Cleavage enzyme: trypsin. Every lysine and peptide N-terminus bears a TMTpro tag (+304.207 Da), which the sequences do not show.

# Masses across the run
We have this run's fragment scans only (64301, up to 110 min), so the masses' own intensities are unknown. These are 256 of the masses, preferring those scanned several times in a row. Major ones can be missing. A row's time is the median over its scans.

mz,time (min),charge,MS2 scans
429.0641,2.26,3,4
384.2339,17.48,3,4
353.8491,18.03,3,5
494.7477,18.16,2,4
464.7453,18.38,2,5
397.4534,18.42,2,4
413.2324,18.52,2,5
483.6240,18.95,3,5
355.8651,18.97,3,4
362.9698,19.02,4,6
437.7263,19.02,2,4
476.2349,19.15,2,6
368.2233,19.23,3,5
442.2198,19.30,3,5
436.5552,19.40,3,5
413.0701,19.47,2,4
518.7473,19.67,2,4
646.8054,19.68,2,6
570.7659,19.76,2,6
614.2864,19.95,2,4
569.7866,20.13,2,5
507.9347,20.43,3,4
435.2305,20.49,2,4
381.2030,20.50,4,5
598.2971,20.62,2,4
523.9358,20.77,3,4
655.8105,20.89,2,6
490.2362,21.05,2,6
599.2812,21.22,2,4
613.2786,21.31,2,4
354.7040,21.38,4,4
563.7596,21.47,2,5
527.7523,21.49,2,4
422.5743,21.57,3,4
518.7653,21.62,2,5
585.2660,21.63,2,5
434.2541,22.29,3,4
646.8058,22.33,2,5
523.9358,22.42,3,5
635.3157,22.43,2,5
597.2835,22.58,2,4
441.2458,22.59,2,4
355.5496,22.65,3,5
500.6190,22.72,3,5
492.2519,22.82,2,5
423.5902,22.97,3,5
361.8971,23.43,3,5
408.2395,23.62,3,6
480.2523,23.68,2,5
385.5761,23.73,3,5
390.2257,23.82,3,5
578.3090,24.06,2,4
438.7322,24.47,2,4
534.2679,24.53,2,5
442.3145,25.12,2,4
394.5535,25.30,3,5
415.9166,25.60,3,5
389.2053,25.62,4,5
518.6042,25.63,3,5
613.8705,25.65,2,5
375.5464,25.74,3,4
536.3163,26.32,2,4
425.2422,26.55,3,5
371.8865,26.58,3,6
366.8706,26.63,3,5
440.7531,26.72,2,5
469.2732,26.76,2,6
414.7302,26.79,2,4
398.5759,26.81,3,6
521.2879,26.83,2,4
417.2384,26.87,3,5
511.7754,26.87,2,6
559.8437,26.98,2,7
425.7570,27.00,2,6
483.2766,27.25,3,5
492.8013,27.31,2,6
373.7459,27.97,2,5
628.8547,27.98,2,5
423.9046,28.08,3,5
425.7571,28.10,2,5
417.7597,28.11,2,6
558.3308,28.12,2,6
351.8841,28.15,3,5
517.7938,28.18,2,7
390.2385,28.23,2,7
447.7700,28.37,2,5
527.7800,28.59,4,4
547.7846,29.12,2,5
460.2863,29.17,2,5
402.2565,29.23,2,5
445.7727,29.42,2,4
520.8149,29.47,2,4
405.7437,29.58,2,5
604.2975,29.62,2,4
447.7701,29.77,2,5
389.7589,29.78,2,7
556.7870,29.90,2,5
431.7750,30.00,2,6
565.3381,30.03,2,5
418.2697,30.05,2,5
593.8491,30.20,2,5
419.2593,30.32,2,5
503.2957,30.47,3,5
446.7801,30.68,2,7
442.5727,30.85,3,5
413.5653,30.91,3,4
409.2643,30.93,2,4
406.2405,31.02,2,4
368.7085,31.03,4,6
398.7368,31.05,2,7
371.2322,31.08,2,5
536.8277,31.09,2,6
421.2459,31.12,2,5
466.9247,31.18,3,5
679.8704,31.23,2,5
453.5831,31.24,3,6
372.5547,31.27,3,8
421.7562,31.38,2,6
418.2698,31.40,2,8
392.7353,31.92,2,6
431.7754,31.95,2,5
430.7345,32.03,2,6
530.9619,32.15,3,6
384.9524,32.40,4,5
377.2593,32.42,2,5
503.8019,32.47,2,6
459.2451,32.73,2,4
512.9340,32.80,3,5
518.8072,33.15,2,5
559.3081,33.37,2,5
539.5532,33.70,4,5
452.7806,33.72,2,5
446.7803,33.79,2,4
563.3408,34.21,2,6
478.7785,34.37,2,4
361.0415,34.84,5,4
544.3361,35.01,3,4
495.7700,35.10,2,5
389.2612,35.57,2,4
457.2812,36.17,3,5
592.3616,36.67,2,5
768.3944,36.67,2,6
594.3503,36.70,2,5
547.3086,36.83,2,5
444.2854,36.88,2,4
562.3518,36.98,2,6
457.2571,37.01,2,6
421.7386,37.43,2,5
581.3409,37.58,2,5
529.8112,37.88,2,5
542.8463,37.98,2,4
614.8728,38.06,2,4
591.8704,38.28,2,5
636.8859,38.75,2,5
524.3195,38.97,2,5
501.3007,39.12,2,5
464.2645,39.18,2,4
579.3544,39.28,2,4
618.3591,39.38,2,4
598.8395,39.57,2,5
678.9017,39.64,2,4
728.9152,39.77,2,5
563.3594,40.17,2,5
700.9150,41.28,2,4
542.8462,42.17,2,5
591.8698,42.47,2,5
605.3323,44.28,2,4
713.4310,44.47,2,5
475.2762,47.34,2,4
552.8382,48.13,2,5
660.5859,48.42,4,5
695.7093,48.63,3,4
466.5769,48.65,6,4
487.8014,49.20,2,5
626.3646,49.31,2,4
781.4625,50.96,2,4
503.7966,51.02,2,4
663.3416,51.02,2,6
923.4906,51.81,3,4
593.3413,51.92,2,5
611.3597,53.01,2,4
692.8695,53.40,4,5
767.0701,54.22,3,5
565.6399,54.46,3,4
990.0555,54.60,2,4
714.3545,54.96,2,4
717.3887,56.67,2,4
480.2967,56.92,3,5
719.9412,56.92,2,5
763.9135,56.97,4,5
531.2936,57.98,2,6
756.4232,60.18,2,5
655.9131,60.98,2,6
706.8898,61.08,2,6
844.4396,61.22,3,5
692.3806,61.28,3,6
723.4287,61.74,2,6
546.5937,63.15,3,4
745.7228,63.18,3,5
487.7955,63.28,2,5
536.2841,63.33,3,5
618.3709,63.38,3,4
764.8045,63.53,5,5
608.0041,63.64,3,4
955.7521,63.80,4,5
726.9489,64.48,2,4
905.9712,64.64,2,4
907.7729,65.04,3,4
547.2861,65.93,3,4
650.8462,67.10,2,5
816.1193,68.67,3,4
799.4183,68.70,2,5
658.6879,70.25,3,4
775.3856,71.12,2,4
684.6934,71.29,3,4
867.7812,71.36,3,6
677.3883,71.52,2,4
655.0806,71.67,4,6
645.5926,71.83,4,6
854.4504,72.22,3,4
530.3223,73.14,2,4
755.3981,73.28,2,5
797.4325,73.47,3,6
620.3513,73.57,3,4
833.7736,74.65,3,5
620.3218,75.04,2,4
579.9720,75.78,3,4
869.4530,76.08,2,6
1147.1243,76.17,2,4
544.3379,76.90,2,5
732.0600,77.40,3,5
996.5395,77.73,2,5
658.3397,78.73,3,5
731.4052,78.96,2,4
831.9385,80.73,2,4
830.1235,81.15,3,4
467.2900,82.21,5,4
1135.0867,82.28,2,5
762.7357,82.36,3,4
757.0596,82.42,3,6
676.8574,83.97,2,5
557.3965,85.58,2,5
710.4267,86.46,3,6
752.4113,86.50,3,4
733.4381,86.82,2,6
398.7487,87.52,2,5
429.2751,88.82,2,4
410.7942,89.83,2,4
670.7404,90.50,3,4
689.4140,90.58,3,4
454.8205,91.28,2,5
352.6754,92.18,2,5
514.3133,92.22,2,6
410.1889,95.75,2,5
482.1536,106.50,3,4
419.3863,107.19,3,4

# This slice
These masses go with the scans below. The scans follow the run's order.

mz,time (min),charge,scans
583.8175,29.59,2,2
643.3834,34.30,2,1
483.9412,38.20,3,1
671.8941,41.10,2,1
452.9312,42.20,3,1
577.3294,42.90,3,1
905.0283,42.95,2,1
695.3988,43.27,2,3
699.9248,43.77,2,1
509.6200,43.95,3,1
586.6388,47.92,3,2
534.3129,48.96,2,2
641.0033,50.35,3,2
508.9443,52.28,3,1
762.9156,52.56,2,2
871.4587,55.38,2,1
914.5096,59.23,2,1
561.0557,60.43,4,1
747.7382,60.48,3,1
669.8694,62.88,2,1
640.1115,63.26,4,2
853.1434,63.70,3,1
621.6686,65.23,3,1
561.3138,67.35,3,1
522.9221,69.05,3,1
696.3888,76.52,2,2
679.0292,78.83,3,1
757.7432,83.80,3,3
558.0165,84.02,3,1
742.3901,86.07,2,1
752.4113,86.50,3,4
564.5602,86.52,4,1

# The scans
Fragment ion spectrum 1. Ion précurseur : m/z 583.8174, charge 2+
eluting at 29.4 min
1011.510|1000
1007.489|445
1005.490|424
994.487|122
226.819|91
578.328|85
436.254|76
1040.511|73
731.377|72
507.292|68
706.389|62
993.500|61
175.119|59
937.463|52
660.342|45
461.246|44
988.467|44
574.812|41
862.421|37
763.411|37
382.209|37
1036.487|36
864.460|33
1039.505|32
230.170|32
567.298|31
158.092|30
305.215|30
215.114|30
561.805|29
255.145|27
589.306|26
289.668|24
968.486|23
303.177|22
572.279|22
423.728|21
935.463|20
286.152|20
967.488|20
Sequence: MAAQGTAGR (0.99)
Assignments: 158.092 -> y1-NH3+, 175.119 -> y1+, 215.114 -> y2-NH3+, 286.152 -> y3-NH3+, 303.177 -> y3+, 305.215 -> tag ion, 436.254 -> b1+, 461.246 -> y5+, 507.292 -> b2+, 572.279 -> y6-NH3+, 574.812 -> prec-H2O++, 578.328 -> b3+, 589.306 -> y6+, 660.342 -> y7+, 706.389 -> b4+, 731.377 -> y8+, 763.411 -> b5+, 864.460 -> b6+

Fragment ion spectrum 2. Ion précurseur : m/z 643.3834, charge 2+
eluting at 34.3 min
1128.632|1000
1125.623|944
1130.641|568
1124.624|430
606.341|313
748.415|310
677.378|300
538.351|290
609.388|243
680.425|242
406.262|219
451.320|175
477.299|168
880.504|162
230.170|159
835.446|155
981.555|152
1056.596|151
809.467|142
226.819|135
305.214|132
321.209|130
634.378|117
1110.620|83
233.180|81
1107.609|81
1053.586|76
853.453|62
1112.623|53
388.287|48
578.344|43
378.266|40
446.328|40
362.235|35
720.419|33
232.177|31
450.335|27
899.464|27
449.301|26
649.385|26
Sequence: TAEAASK (0.99)
Assignments: 305.214 -> tag ion, 378.266 -> a1+, 406.262 -> b1+, 449.301 -> a2+, 451.320 -> y1+, 477.299 -> b2+, 538.351 -> y2+, 578.344 -> a3+, 606.341 -> b3+, 609.388 -> y3+, 634.378 -> prec-H2O++, 649.385 -> a4+, 677.378 -> b4+, 680.425 -> y4+, 720.419 -> a5+, 748.415 -> b5+, 809.467 -> y5+, 835.446 -> b6+, 880.504 -> y6+

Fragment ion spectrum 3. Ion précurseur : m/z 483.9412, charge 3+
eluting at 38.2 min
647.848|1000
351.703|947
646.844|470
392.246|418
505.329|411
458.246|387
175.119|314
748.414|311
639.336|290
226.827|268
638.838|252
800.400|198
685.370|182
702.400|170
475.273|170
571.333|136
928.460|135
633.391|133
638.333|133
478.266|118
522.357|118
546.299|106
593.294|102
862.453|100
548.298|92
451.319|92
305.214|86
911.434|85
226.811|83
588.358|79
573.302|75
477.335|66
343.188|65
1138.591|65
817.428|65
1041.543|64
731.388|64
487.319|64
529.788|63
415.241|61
Sequence: SLQDNLGSRR (0.99)
Assignments: 175.119 -> y1+, 305.214 -> tag ion, 343.188 -> y6-NH3++, 351.703 -> y6++, 392.246 -> b1+, 458.246 -> y4-NH3+, 475.273 -> y4+, 477.335 -> a2+, 478.266 -> prec-NH3+++, 487.319 -> b2-H2O+, 505.329 -> b2+, 529.788 -> y9++, 571.333 -> y5-NH3+, 588.358 -> y5+, 633.391 -> b3+, 685.370 -> y6-NH3+, 702.400 -> y6+, 731.388 -> b4-NH3+, 748.414 -> b4+, 800.400 -> y7-NH3+, 817.428 -> y7+, 862.453 -> b5+, 928.460 -> y8-NH3+, 1041.543 -> y9-NH3+

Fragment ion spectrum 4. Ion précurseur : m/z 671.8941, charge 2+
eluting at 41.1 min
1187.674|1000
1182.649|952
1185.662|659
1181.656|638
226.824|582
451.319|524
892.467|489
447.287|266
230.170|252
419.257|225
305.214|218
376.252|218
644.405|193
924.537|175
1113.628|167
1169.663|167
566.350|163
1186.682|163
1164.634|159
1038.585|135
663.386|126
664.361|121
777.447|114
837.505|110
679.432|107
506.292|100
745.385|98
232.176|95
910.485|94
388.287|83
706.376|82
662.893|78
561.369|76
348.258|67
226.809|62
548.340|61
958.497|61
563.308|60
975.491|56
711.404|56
Sequence: NSGTLDK (0.99)
Assignments: 305.214 -> tag ion, 419.257 -> b1+, 451.319 -> y1+, 506.292 -> b2+, 548.340 -> y2-H2O+, 563.308 -> b3+, 566.350 -> y2+, 662.893 -> prec-H2O++, 663.386 -> prec-NH3++, 664.361 -> b4+, 679.432 -> y3+, 777.447 -> b5+, 837.505 -> y5+, 892.467 -> b6+, 924.537 -> y6+

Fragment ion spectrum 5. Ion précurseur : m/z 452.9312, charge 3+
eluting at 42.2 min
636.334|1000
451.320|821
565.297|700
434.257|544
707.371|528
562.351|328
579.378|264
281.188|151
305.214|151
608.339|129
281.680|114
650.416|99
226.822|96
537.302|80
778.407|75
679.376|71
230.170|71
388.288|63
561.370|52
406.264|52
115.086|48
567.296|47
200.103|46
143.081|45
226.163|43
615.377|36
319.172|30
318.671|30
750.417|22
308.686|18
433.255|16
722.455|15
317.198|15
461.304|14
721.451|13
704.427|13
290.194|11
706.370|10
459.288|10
Sequence: EMAAAQK (0.99)
Assignments: 115.086 -> internal AA-CO, 143.081 -> internal AA, 200.103 -> internal AQ, 226.163 -> y1++, 281.680 -> y2-NH3++, 290.194 -> y2++, 305.214 -> tag ion, 317.198 -> y3-NH3++, 406.264 -> a1+, 434.257 -> b1+, 451.320 -> y1+, 537.302 -> a2+, 561.370 -> y2-H2O+, 562.351 -> y2-NH3+, 565.297 -> b2+, 579.378 -> y2+, 608.339 -> a3+, 636.334 -> b3+, 650.416 -> y3+, 679.376 -> a4+, 704.427 -> y4-NH3+, 707.371 -> b4+, 721.451 -> y4+, 750.417 -> a5+, 778.407 -> b5+

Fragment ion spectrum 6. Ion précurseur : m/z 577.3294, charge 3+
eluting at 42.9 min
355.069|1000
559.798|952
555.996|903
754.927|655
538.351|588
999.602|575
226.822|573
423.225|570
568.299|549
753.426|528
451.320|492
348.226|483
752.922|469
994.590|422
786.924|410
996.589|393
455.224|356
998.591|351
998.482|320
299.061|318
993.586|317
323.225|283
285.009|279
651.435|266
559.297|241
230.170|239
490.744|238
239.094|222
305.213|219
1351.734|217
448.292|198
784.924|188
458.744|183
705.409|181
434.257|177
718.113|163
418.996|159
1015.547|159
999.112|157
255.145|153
Sequence: RGEM[Oxidation]DAVISK (0.90)
Assignments: 305.213 -> tag ion, 451.320 -> y1+, 455.224 -> b5++, 490.744 -> b6++, 538.351 -> y2+, 555.996 -> prec-CH4SO+++, 651.435 -> y3+, 1015.547 -> b7-CH4SO+

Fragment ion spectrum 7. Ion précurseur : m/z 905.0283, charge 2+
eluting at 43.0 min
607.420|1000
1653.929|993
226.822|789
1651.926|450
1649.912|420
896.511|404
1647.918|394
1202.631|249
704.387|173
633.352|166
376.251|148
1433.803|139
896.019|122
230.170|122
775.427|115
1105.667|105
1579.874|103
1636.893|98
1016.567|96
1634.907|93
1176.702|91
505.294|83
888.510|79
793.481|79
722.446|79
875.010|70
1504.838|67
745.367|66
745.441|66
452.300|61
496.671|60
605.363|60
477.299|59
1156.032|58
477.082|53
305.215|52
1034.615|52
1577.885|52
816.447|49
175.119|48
Sequence: AEQAALQADKR (0.99)
Assignments: 175.119 -> y1+, 305.215 -> tag ion, 376.251 -> b1+, 477.299 -> a2+, 505.294 -> b2+, 605.363 -> a3+, 607.420 -> y2+, 633.352 -> b3+, 704.387 -> b4+, 722.446 -> y3+, 775.427 -> b5+, 793.481 -> y4+, 888.510 -> b6+, 896.019 -> prec-H2O++, 896.511 -> prec-NH3++, 1016.567 -> b7+, 1105.667 -> y7+, 1176.702 -> y8+, 1202.631 -> b9+, 1433.803 -> y10+

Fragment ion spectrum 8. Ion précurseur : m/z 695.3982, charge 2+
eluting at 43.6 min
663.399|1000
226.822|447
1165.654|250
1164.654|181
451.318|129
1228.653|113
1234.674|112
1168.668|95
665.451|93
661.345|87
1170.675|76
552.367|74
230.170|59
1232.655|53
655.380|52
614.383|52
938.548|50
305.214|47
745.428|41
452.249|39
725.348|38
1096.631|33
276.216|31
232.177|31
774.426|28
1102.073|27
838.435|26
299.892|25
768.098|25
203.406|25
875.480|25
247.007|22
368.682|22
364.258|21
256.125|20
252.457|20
Sequence: M[Oxidation]GTDITK (0.90)
Assignments: 305.214 -> tag ion, 451.318 -> y1+, 452.249 -> b1+, 552.367 -> y2+, 661.345 -> b4-CH4SO+, 663.399 -> prec-CH4SO++, 665.451 -> y3+, 725.348 -> b4+, 774.426 -> b5-CH4SO+, 838.435 -> b5+, 875.480 -> b6-CH4SO+, 938.548 -> y6+

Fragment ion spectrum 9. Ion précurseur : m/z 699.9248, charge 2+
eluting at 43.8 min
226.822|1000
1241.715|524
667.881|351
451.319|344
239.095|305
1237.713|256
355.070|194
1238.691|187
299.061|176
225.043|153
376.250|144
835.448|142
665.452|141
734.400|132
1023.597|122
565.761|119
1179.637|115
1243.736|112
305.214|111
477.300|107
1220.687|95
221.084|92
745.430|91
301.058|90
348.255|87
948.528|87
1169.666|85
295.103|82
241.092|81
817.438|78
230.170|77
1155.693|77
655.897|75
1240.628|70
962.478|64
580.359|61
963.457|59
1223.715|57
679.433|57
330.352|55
Sequence: ATQETIK (0.70)
Assignments: 305.214 -> tag ion, 348.255 -> a1+, 376.250 -> b1+, 451.319 -> y1+, 477.300 -> b2+, 665.452 -> y3+, 734.400 -> b4+, 817.438 -> b5-H2O+, 835.448 -> b5+, 948.528 -> b6+, 1023.597 -> y6+

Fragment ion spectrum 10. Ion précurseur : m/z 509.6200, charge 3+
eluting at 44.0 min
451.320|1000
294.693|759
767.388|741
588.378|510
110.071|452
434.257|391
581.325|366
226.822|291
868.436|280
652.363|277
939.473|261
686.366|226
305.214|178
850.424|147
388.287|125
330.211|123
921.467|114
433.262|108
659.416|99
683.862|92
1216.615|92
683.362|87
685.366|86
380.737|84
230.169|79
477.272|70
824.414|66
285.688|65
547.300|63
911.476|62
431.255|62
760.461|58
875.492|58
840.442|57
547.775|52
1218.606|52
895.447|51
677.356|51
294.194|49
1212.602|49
Sequence: EFADTAHK (0.99)
Assignments: 110.071 -> Imm-H, 294.693 -> y2++, 305.214 -> tag ion, 330.211 -> y3++, 380.737 -> y4++, 434.257 -> b1+, 451.320 -> y1+, 547.300 -> y7++, 581.325 -> b2+, 588.378 -> y2+, 652.363 -> b3+, 659.416 -> y3+, 760.461 -> y4+, 767.388 -> b4+, 840.442 -> a5+, 850.424 -> b5-H2O+, 868.436 -> b5+, 875.492 -> y5+, 911.476 -> a6+, 921.467 -> b6-H2O+, 939.473 -> b6+

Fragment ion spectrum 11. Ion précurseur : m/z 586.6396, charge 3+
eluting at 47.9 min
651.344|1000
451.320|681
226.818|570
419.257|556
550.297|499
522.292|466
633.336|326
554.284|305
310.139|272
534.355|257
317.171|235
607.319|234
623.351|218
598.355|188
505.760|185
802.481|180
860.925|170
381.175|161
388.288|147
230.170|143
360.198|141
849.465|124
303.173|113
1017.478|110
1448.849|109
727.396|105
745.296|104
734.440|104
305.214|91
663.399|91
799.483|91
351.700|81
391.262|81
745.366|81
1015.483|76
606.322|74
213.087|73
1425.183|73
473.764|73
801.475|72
Sequence: NMTPPDAEM[Oxidation]K (0.99)
Assignments: 213.087 -> internal PD, 305.214 -> tag ion, 310.139 -> internal PPD, 381.175 -> internal PPDA, 391.262 -> a1+, 419.257 -> b1+, 451.320 -> y1+, 473.764 -> y6-CH4SO++, 505.760 -> y6++, 534.355 -> y2-CH4SO+, 550.297 -> b2+, 554.284 -> y7++, 598.355 -> y2+, 623.351 -> a3+, 633.336 -> b3-H2O+, 651.344 -> b3+, 663.399 -> y3-CH4SO+, 727.396 -> y3+, 734.440 -> y4-CH4SO+, 849.465 -> y5-CH4SO+

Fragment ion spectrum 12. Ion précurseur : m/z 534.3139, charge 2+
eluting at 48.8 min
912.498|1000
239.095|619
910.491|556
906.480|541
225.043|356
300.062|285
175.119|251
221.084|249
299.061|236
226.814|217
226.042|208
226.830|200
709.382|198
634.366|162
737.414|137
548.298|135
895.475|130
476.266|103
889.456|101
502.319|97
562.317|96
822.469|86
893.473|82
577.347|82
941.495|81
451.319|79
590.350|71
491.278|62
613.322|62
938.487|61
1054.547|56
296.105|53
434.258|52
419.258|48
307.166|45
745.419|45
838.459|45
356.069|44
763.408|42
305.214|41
Sequence: Q[Deamidated]GAFIAR (0.85)
Assignments: 175.119 -> y1+, 305.214 -> tag ion, 434.258 -> b1+, 491.278 -> b2+, 562.317 -> b3+, 577.347 -> y5+, 634.366 -> y6+, 709.382 -> b4+, 822.469 -> b5+

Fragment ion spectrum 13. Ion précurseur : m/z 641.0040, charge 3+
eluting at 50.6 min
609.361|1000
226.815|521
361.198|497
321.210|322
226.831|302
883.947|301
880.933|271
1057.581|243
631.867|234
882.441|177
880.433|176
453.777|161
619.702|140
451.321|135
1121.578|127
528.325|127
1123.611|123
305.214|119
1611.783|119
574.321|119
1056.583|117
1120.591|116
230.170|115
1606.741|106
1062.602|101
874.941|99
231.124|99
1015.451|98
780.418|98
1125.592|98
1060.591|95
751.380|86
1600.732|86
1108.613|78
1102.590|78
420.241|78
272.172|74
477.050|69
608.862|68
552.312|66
Sequence: no confident match

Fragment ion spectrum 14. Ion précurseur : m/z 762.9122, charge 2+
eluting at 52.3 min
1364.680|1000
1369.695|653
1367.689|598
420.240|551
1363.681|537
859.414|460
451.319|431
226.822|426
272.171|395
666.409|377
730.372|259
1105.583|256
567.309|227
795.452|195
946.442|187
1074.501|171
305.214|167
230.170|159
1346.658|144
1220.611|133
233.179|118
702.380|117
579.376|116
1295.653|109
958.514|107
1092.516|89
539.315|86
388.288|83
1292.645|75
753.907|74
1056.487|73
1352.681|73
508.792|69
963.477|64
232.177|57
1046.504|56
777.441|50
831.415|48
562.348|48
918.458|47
Sequence: DFYESQK (0.99)
Assignments: 305.214 -> tag ion, 420.240 -> b1+, 451.319 -> y1+, 539.315 -> a2+, 562.348 -> y2-NH3+, 567.309 -> b2+, 579.376 -> y2+, 666.409 -> y3+, 702.380 -> a3+, 730.372 -> b3+, 753.907 -> prec-H2O++, 777.441 -> y4-H2O+, 795.452 -> y4+, 831.415 -> a4+, 859.414 -> b4+, 946.442 -> b5+, 958.514 -> y5+, 1046.504 -> a6+, 1056.487 -> b6-H2O+, 1074.501 -> b6+, 1105.583 -> y6+

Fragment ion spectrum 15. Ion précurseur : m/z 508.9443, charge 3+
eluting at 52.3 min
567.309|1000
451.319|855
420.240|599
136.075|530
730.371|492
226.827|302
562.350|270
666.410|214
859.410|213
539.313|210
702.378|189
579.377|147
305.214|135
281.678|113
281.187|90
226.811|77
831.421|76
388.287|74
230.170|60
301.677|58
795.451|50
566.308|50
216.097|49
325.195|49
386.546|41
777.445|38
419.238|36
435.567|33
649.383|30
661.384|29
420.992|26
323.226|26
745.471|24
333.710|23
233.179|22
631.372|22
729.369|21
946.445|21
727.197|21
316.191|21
The same neutral mass as scan 14, at another charge and at about the same time. Recurring here: scan 14's b2+, b3+, b4+, b5+, y1+, y2+, y3+ and y4+.
Sequence: DFYESQK (0.99)
Assignments: 136.075 -> Imm-Y, 216.097 -> internal SQ, 281.678 -> y2-NH3++, 305.214 -> tag ion, 325.195 -> y3-NH3++, 333.710 -> y3++, 420.240 -> b1+, 451.319 -> y1+, 539.313 -> a2+, 562.350 -> y2-NH3+, 567.309 -> b2+, 579.377 -> y2+, 649.383 -> y3-NH3+, 666.410 -> y3+, 702.378 -> a3+, 730.371 -> b3+, 777.445 -> y4-H2O+, 795.451 -> y4+, 831.421 -> a4+, 859.410 -> b4+, 946.445 -> b5+

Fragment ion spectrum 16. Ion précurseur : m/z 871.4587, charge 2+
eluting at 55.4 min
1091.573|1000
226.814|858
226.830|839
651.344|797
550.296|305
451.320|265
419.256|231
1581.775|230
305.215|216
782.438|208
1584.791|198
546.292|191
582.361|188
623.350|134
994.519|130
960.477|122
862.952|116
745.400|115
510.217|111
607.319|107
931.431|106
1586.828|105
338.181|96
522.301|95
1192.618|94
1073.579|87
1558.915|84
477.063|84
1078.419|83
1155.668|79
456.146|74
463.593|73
Against scan 11, this peptide measures about 15.99 Da lighter. The peaks in common include that scan's b1+, b2+, b3+ and y1+. Moved by the same mass, divided by the ion's charge: scan 11's y2+ to 582.361, y7++ to 546.292.
Sequence: NMTPPDAEMK (0.99)
Assignments: 305.215 -> tag ion, 419.256 -> b1+, 451.320 -> y1+, 510.217 -> internal PPDAE, 522.301 -> a2+, 546.292 -> y7++, 550.296 -> b2+, 582.361 -> y2+, 623.350 -> a3+, 651.344 -> b3+, 782.438 -> y4+, 862.952 -> prec-NH3++, 960.477 -> b6+, 994.519 -> y6+, 1091.573 -> y7+, 1192.618 -> y8+

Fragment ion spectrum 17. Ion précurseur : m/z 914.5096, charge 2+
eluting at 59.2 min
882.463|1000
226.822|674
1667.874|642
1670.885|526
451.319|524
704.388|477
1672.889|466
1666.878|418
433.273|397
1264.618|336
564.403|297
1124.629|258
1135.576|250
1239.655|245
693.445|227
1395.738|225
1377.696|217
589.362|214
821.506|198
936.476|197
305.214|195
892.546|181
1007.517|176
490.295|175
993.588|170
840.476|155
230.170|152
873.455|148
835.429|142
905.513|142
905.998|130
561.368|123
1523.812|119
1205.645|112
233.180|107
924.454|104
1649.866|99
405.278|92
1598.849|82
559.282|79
Sequence: QGVDMTAQELK (0.99)
Assignments: 305.214 -> tag ion, 405.278 -> a1+, 433.273 -> b1+, 451.319 -> y1+, 490.295 -> b2+, 561.368 -> a3+, 564.403 -> y2+, 589.362 -> b3+, 693.445 -> y3+, 704.388 -> b4+, 821.506 -> y4+, 835.429 -> b5+, 892.546 -> y5+, 905.998 -> prec-NH3++, 936.476 -> b6+, 993.588 -> y6+, 1007.517 -> b7+, 1124.629 -> y7+, 1135.576 -> b8+, 1239.655 -> y8+, 1264.618 -> b9+, 1377.696 -> b10+, 1395.738 -> y10+

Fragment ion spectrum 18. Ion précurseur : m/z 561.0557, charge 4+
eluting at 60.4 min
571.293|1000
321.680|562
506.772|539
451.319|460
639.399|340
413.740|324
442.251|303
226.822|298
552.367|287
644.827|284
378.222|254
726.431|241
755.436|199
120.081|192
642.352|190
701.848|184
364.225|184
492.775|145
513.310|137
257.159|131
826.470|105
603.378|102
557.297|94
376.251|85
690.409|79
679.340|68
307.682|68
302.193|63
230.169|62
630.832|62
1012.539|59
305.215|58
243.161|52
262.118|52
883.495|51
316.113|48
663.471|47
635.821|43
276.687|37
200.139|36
Sequence: AHEIAGEEFNLSSTK (0.99)
Assignments: 120.081 -> Imm-F, 257.159 -> b2++, 262.118 -> internal FN, 276.687 -> y2++, 305.215 -> tag ion, 316.113 -> internal GEE, 321.680 -> b3++, 376.251 -> b1+, 378.222 -> b4++, 413.740 -> b5++, 442.251 -> b6++, 451.319 -> y1+, 506.772 -> b7++, 513.310 -> b2+, 552.367 -> y2+, 571.293 -> b8++, 635.821 -> b9-H2O++, 639.399 -> y3+, 642.352 -> b3+, 644.827 -> b9++, 701.848 -> b10++, 726.431 -> y4+, 755.436 -> b4+, 826.470 -> b5+, 883.495 -> b6+, 1012.539 -> b7+

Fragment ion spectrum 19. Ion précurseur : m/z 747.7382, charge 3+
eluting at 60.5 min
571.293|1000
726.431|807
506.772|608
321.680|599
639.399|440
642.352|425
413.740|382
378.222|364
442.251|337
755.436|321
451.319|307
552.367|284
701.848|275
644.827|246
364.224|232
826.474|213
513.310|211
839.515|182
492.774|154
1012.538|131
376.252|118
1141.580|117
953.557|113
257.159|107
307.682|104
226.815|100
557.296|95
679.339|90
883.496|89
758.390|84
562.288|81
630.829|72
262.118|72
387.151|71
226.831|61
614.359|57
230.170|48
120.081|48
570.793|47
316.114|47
The same neutral mass as scan 18, in a different charge state and at about the same time. The peaks in common include that scan's b7++, b8++, b9++, b10++, y1+, y2+, y3+ and y4+.
Sequence: AHEIAGEEFNLSSTK (0.99)
Assignments: 120.081 -> Imm-F, 257.159 -> b2++, 262.118 -> internal FN, 316.114 -> internal GEE, 321.680 -> b3++, 376.252 -> b1+, 378.222 -> b4++, 387.151 -> internal AGEE, 413.740 -> b5++, 442.251 -> b6++, 451.319 -> y1+, 506.772 -> b7++, 513.310 -> b2+, 552.367 -> y2+, 562.288 -> b8-H2O++, 571.293 -> b8++, 614.359 -> a3+, 639.399 -> y3+, 642.352 -> b3+, 644.827 -> b9++, 701.848 -> b10++, 726.431 -> y4+, 755.436 -> b4+, 758.390 -> b11++, 826.474 -> b5+, 839.515 -> y5+, 883.496 -> b6+, 953.557 -> y6+, 1012.538 -> b7+, 1141.580 -> b8+

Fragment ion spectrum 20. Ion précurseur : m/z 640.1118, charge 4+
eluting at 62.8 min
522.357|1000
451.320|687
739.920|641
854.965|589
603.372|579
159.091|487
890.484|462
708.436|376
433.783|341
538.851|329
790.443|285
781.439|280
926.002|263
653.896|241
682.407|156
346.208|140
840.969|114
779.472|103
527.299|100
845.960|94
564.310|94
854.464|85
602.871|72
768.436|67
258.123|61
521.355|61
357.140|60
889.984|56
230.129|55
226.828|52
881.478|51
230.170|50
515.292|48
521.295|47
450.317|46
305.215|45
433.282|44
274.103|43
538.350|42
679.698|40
Sequence: EKPLESGDNEAAWAK (0.90)
Assignments: 159.091 -> Imm-W, 230.129 -> internal AW-CO, 258.123 -> internal AW, 274.103 -> internal ESG, 305.215 -> tag ion, 346.208 -> y3-NH3++, 433.783 -> b2++, 451.320 -> y1+, 522.357 -> y2+, 538.851 -> b4++, 603.372 -> b5++, 708.436 -> y3+, 779.472 -> y4+

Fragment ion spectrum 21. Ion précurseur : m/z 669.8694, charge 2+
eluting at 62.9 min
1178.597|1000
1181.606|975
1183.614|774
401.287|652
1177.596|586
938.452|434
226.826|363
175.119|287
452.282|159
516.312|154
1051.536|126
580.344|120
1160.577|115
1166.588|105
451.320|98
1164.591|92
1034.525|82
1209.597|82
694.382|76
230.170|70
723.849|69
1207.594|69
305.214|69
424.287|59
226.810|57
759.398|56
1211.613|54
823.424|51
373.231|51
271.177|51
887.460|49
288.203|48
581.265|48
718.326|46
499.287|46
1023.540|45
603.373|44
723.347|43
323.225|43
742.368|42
Sequence: FQNEDLLR (0.99)
Assignments: 175.119 -> y1+, 271.177 -> y2-NH3+, 288.203 -> y2+, 305.214 -> tag ion, 401.287 -> y3+, 424.287 -> a1+, 452.282 -> b1+, 499.287 -> y4-NH3+, 516.312 -> y4+, 580.344 -> b2+, 694.382 -> b3+, 742.368 -> y6-NH3+, 759.398 -> y6+, 823.424 -> b4+, 887.460 -> y7+, 938.452 -> b5+, 1023.540 -> a6+, 1051.536 -> b6+

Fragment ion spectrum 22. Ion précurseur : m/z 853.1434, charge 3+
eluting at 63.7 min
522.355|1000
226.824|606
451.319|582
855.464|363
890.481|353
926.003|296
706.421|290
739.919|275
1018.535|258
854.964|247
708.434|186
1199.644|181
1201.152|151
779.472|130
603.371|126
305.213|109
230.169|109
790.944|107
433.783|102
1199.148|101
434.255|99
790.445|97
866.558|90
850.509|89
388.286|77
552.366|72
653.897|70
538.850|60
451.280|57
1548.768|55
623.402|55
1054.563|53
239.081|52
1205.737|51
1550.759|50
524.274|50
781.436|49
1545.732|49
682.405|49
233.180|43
Same neutral mass as scan 20, in a different charge state. Recurring here: that scan's b2++, b4++, b5++, y1+, y2+, y3+ and y4+.
Sequence: EKPLESGDNEAAWAK (0.99)
Assignments: 305.213 -> tag ion, 433.783 -> b2++, 434.255 -> b1+, 451.319 -> y1+, 522.355 -> y2+, 538.850 -> b4++, 603.371 -> b5++, 708.434 -> y3+, 779.472 -> y4+, 850.509 -> y5+, 866.558 -> b2+, 1018.535 -> b13++, 1205.737 -> b5+

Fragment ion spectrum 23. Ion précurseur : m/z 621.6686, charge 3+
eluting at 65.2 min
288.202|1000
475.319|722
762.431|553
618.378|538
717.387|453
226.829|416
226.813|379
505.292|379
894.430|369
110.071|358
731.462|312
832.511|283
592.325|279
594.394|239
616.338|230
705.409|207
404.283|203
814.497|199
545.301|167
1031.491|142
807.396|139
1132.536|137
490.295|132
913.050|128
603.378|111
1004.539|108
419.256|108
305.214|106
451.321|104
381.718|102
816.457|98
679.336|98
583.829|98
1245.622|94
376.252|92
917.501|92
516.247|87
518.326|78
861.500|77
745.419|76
Sequence: AEILTHSQFEDLR (0.99)
Assignments: 110.071 -> Imm-H, 288.202 -> y2+, 305.214 -> tag ion, 376.252 -> b1+, 505.292 -> b2+, 516.247 -> y8++, 583.829 -> b8-H2O++, 618.378 -> b3+, 679.336 -> y5+, 731.462 -> b4+, 807.396 -> y6+, 814.497 -> b5-H2O+, 832.511 -> b5+, 894.430 -> y7+, 1031.491 -> y8+, 1132.536 -> y9+, 1245.622 -> y10+
Likely interfering peptide: SEALGVSTVTAGAELR [z=3] - 545.301 -> y5+, 592.325 -> b3+, 616.338 -> y6+, 705.409 -> b4+, 717.387 -> y7+, 762.431 -> b5+, 816.457 -> y8+, 861.500 -> b6+, 917.501 -> y9+, 1004.539 -> y10+

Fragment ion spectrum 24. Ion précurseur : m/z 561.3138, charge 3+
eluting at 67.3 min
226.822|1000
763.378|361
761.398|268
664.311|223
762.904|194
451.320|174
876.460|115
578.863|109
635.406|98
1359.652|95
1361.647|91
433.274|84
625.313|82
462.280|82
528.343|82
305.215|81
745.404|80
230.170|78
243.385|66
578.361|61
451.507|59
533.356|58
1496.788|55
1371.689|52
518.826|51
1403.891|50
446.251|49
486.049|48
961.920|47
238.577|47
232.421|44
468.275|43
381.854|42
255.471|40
Sequence: not identified

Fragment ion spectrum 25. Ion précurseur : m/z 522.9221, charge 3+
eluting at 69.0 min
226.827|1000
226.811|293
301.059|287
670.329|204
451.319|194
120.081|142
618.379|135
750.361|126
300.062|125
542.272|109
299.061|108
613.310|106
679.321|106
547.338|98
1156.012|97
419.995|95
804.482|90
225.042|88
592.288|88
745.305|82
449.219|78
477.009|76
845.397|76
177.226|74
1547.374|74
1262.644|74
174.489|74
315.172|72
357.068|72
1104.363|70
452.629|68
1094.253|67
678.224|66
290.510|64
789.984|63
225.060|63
Sequence: GDDSAFGAYFGR (0.99)
Assignments: 120.081 -> Imm-F, 542.272 -> y4+, 592.288 -> b3+, 613.310 -> y5+, 670.329 -> y6+, 679.321 -> b4+, 750.361 -> b5+

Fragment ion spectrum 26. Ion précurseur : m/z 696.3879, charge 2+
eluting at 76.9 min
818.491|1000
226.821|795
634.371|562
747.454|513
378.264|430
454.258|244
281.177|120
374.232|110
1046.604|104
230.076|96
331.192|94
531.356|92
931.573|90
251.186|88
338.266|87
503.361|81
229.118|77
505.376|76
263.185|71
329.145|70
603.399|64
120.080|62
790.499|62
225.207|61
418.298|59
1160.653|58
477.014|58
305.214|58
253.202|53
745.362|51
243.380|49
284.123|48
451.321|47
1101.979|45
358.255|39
Sequence: no confident match

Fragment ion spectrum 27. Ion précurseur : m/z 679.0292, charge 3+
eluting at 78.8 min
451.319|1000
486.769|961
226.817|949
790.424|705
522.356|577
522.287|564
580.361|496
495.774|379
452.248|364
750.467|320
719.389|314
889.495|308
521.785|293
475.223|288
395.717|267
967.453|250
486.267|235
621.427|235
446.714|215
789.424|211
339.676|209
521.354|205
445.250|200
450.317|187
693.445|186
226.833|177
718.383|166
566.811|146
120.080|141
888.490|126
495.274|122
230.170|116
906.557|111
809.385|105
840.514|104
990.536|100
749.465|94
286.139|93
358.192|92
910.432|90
Sequence: M[Oxidation]PEMTGVEFLEK (0.99)
Assignments: 120.080 -> Imm-F, 286.139 -> internal GVE, 451.319 -> y1+, 452.248 -> b1+, 580.361 -> y2+, 693.445 -> y3+, 809.385 -> b4+, 840.514 -> y4+, 910.432 -> b5+, 967.453 -> b6+

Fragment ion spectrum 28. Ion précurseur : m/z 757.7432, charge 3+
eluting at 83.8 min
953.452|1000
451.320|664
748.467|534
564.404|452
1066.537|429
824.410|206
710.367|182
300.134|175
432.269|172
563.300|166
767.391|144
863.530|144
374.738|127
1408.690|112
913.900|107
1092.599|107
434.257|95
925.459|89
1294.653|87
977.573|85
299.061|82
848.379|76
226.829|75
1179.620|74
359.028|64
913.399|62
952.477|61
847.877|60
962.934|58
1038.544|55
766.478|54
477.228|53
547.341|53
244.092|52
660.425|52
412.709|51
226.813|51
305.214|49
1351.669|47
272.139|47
Sequence: EEFGGELIDGGPW[Oxidation]LK (0.75)
Assignments: 244.092 -> internal GGE, 272.139 -> internal PW[Oxidation]-CO, 300.134 -> internal PW[Oxidation], 305.214 -> tag ion, 432.269 -> y4++, 434.257 -> b1+, 451.320 -> y1+, 563.300 -> b2+, 564.404 -> y2+, 710.367 -> b3+, 748.467 -> y3-H2O+, 766.478 -> y3+, 767.391 -> b4+, 824.410 -> b5+, 863.530 -> y4+, 925.459 -> a6+, 953.452 -> b6+, 977.573 -> y6+, 1038.544 -> a7+, 1066.537 -> b7+, 1092.599 -> y7+, 1179.620 -> b8+, 1294.653 -> b9+, 1351.669 -> b10+, 1408.690 -> b11+

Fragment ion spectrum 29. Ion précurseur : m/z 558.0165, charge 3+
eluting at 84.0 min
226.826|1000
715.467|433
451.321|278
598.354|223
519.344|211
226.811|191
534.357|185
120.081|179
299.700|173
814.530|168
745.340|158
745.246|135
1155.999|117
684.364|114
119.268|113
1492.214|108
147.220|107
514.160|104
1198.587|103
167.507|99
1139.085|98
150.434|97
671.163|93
Sequence: ITPVVFIM[Oxidation]K (0.99)
Assignments: 120.081 -> Imm-F, 451.321 -> y1+, 519.344 -> b2+, 534.357 -> y2-CH4SO+, 598.354 -> y2+, 715.467 -> b4+, 814.530 -> b5+

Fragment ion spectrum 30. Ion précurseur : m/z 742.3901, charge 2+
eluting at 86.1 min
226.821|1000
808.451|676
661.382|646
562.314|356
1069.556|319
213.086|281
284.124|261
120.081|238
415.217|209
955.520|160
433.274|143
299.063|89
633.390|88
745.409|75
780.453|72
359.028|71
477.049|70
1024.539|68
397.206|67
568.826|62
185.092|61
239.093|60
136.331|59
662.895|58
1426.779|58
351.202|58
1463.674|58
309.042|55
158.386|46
Sequence: QEVFFNPDAL (0.99)
Assignments: 120.081 -> Imm-F, 185.092 -> internal PD-CO, 213.086 -> internal PD, 284.124 -> internal PDA, 397.206 -> y4-H2O+, 415.217 -> y4+, 433.274 -> b1+, 562.314 -> b2+, 633.390 -> a3+, 661.382 -> b3+, 780.453 -> a4+, 808.451 -> b4+, 955.520 -> b5+, 1069.556 -> b6+

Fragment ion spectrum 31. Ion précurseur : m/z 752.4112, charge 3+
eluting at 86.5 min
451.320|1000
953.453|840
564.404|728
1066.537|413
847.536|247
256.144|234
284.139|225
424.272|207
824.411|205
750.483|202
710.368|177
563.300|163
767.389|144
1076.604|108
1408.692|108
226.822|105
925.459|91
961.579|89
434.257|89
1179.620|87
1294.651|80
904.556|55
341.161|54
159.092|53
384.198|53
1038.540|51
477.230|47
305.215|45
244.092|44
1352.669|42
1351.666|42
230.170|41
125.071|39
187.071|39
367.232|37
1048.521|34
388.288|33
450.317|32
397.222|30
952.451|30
Sequence: EEFGGELIDGGPWLK (0.99)
Assignments: 159.092 -> Imm-W, 187.071 -> internal GE, 244.092 -> internal GGE, 256.144 -> internal PW-CO, 284.139 -> internal PW, 305.215 -> tag ion, 341.161 -> internal GPW, 367.232 -> y3-NH3++, 397.222 -> internal PWL, 424.272 -> y4++, 434.257 -> b1+, 451.320 -> y1+, 563.300 -> b2+, 564.404 -> y2+, 710.368 -> b3+, 750.483 -> y3+, 767.389 -> b4+, 824.411 -> b5+, 847.536 -> y4+, 904.556 -> y5+, 925.459 -> a6+, 953.453 -> b6+, 961.579 -> y6+, 1038.540 -> a7+, 1048.521 -> b7-H2O+, 1066.537 -> b7+, 1076.604 -> y7+, 1179.620 -> b8+, 1294.651 -> b9+, 1351.666 -> b10+, 1352.669 -> b10+ iso1, 1408.692 -> b11+

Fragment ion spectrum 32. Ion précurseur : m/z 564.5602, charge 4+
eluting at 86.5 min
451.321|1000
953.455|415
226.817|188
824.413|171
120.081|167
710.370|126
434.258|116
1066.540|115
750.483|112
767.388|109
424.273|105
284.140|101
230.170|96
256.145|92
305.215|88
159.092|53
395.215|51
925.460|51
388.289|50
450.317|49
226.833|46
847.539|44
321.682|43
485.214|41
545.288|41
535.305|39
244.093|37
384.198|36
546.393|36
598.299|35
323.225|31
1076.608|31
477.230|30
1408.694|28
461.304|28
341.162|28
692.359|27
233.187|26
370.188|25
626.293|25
The same neutral mass as scan 31, in a different charge state and at about the same time. Shared peaks include scan 31's b6+, b7+, b11+, y1+, y3+, y4+, y4++ and y7+.
Sequence: EEFGGELIDGGPWLK (0.99)
Assignments: 120.081 -> Imm-F, 159.092 -> Imm-W, 244.093 -> internal GGE, 256.145 -> internal PW-CO, 284.140 -> internal PW, 305.215 -> tag ion, 341.162 -> internal GPW, 424.273 -> y4++, 434.258 -> b1+, 451.321 -> y1+, 535.305 -> a2+, 545.288 -> b2-H2O+, 546.393 -> y2-H2O+, 692.359 -> b3-H2O+, 710.370 -> b3+, 750.483 -> y3+, 767.388 -> b4+, 824.413 -> b5+, 847.539 -> y4+, 925.460 -> a6+, 953.455 -> b6+, 1066.540 -> b7+, 1076.608 -> y7+, 1408.694 -> b11+

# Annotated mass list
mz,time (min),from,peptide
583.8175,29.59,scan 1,MAAQGTAGR
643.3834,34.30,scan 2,TAEAASK
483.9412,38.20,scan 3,SLQDNLGSRR
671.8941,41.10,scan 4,NSGTLDK
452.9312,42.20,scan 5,EMAAAQK
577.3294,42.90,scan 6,RGEM[Oxidation]DAVISK
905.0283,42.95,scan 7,AEQAALQADKR
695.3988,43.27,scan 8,M[Oxidation]GTDITK
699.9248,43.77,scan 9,ATQETIK (uncertain)
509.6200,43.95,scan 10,EFADTAHK
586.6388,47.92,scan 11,NMTPPDAEM[Oxidation]K
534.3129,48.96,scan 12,Q[Deamidated]GAFIAR
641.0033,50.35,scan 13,unlabelled
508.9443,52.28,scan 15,DFYESQK
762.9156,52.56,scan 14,DFYESQK
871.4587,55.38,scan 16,NMTPPDAEMK
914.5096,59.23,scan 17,QGVDMTAQELK
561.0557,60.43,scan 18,AHEIAGEEFNLSSTK
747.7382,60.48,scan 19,AHEIAGEEFNLSSTK
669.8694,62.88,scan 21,FQNEDLLR
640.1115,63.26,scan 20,EKPLESGDNEAAWAK
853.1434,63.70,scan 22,EKPLESGDNEAAWAK
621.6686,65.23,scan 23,AEILTHSQFEDLR
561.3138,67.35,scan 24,unlabelled
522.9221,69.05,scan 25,GDDSAFGAYFGR
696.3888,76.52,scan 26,unlabelled
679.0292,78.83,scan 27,M[Oxidation]PEMTGVEFLEK
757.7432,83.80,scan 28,EEFGGELIDGGPW[Oxidation]LK (uncertain)
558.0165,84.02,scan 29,ITPVVFIM[Oxidation]K
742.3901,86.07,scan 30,QEVFFNPDAL
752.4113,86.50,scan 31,EEFGGELIDGGPWLK
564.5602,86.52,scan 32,EEFGGELIDGGPWLK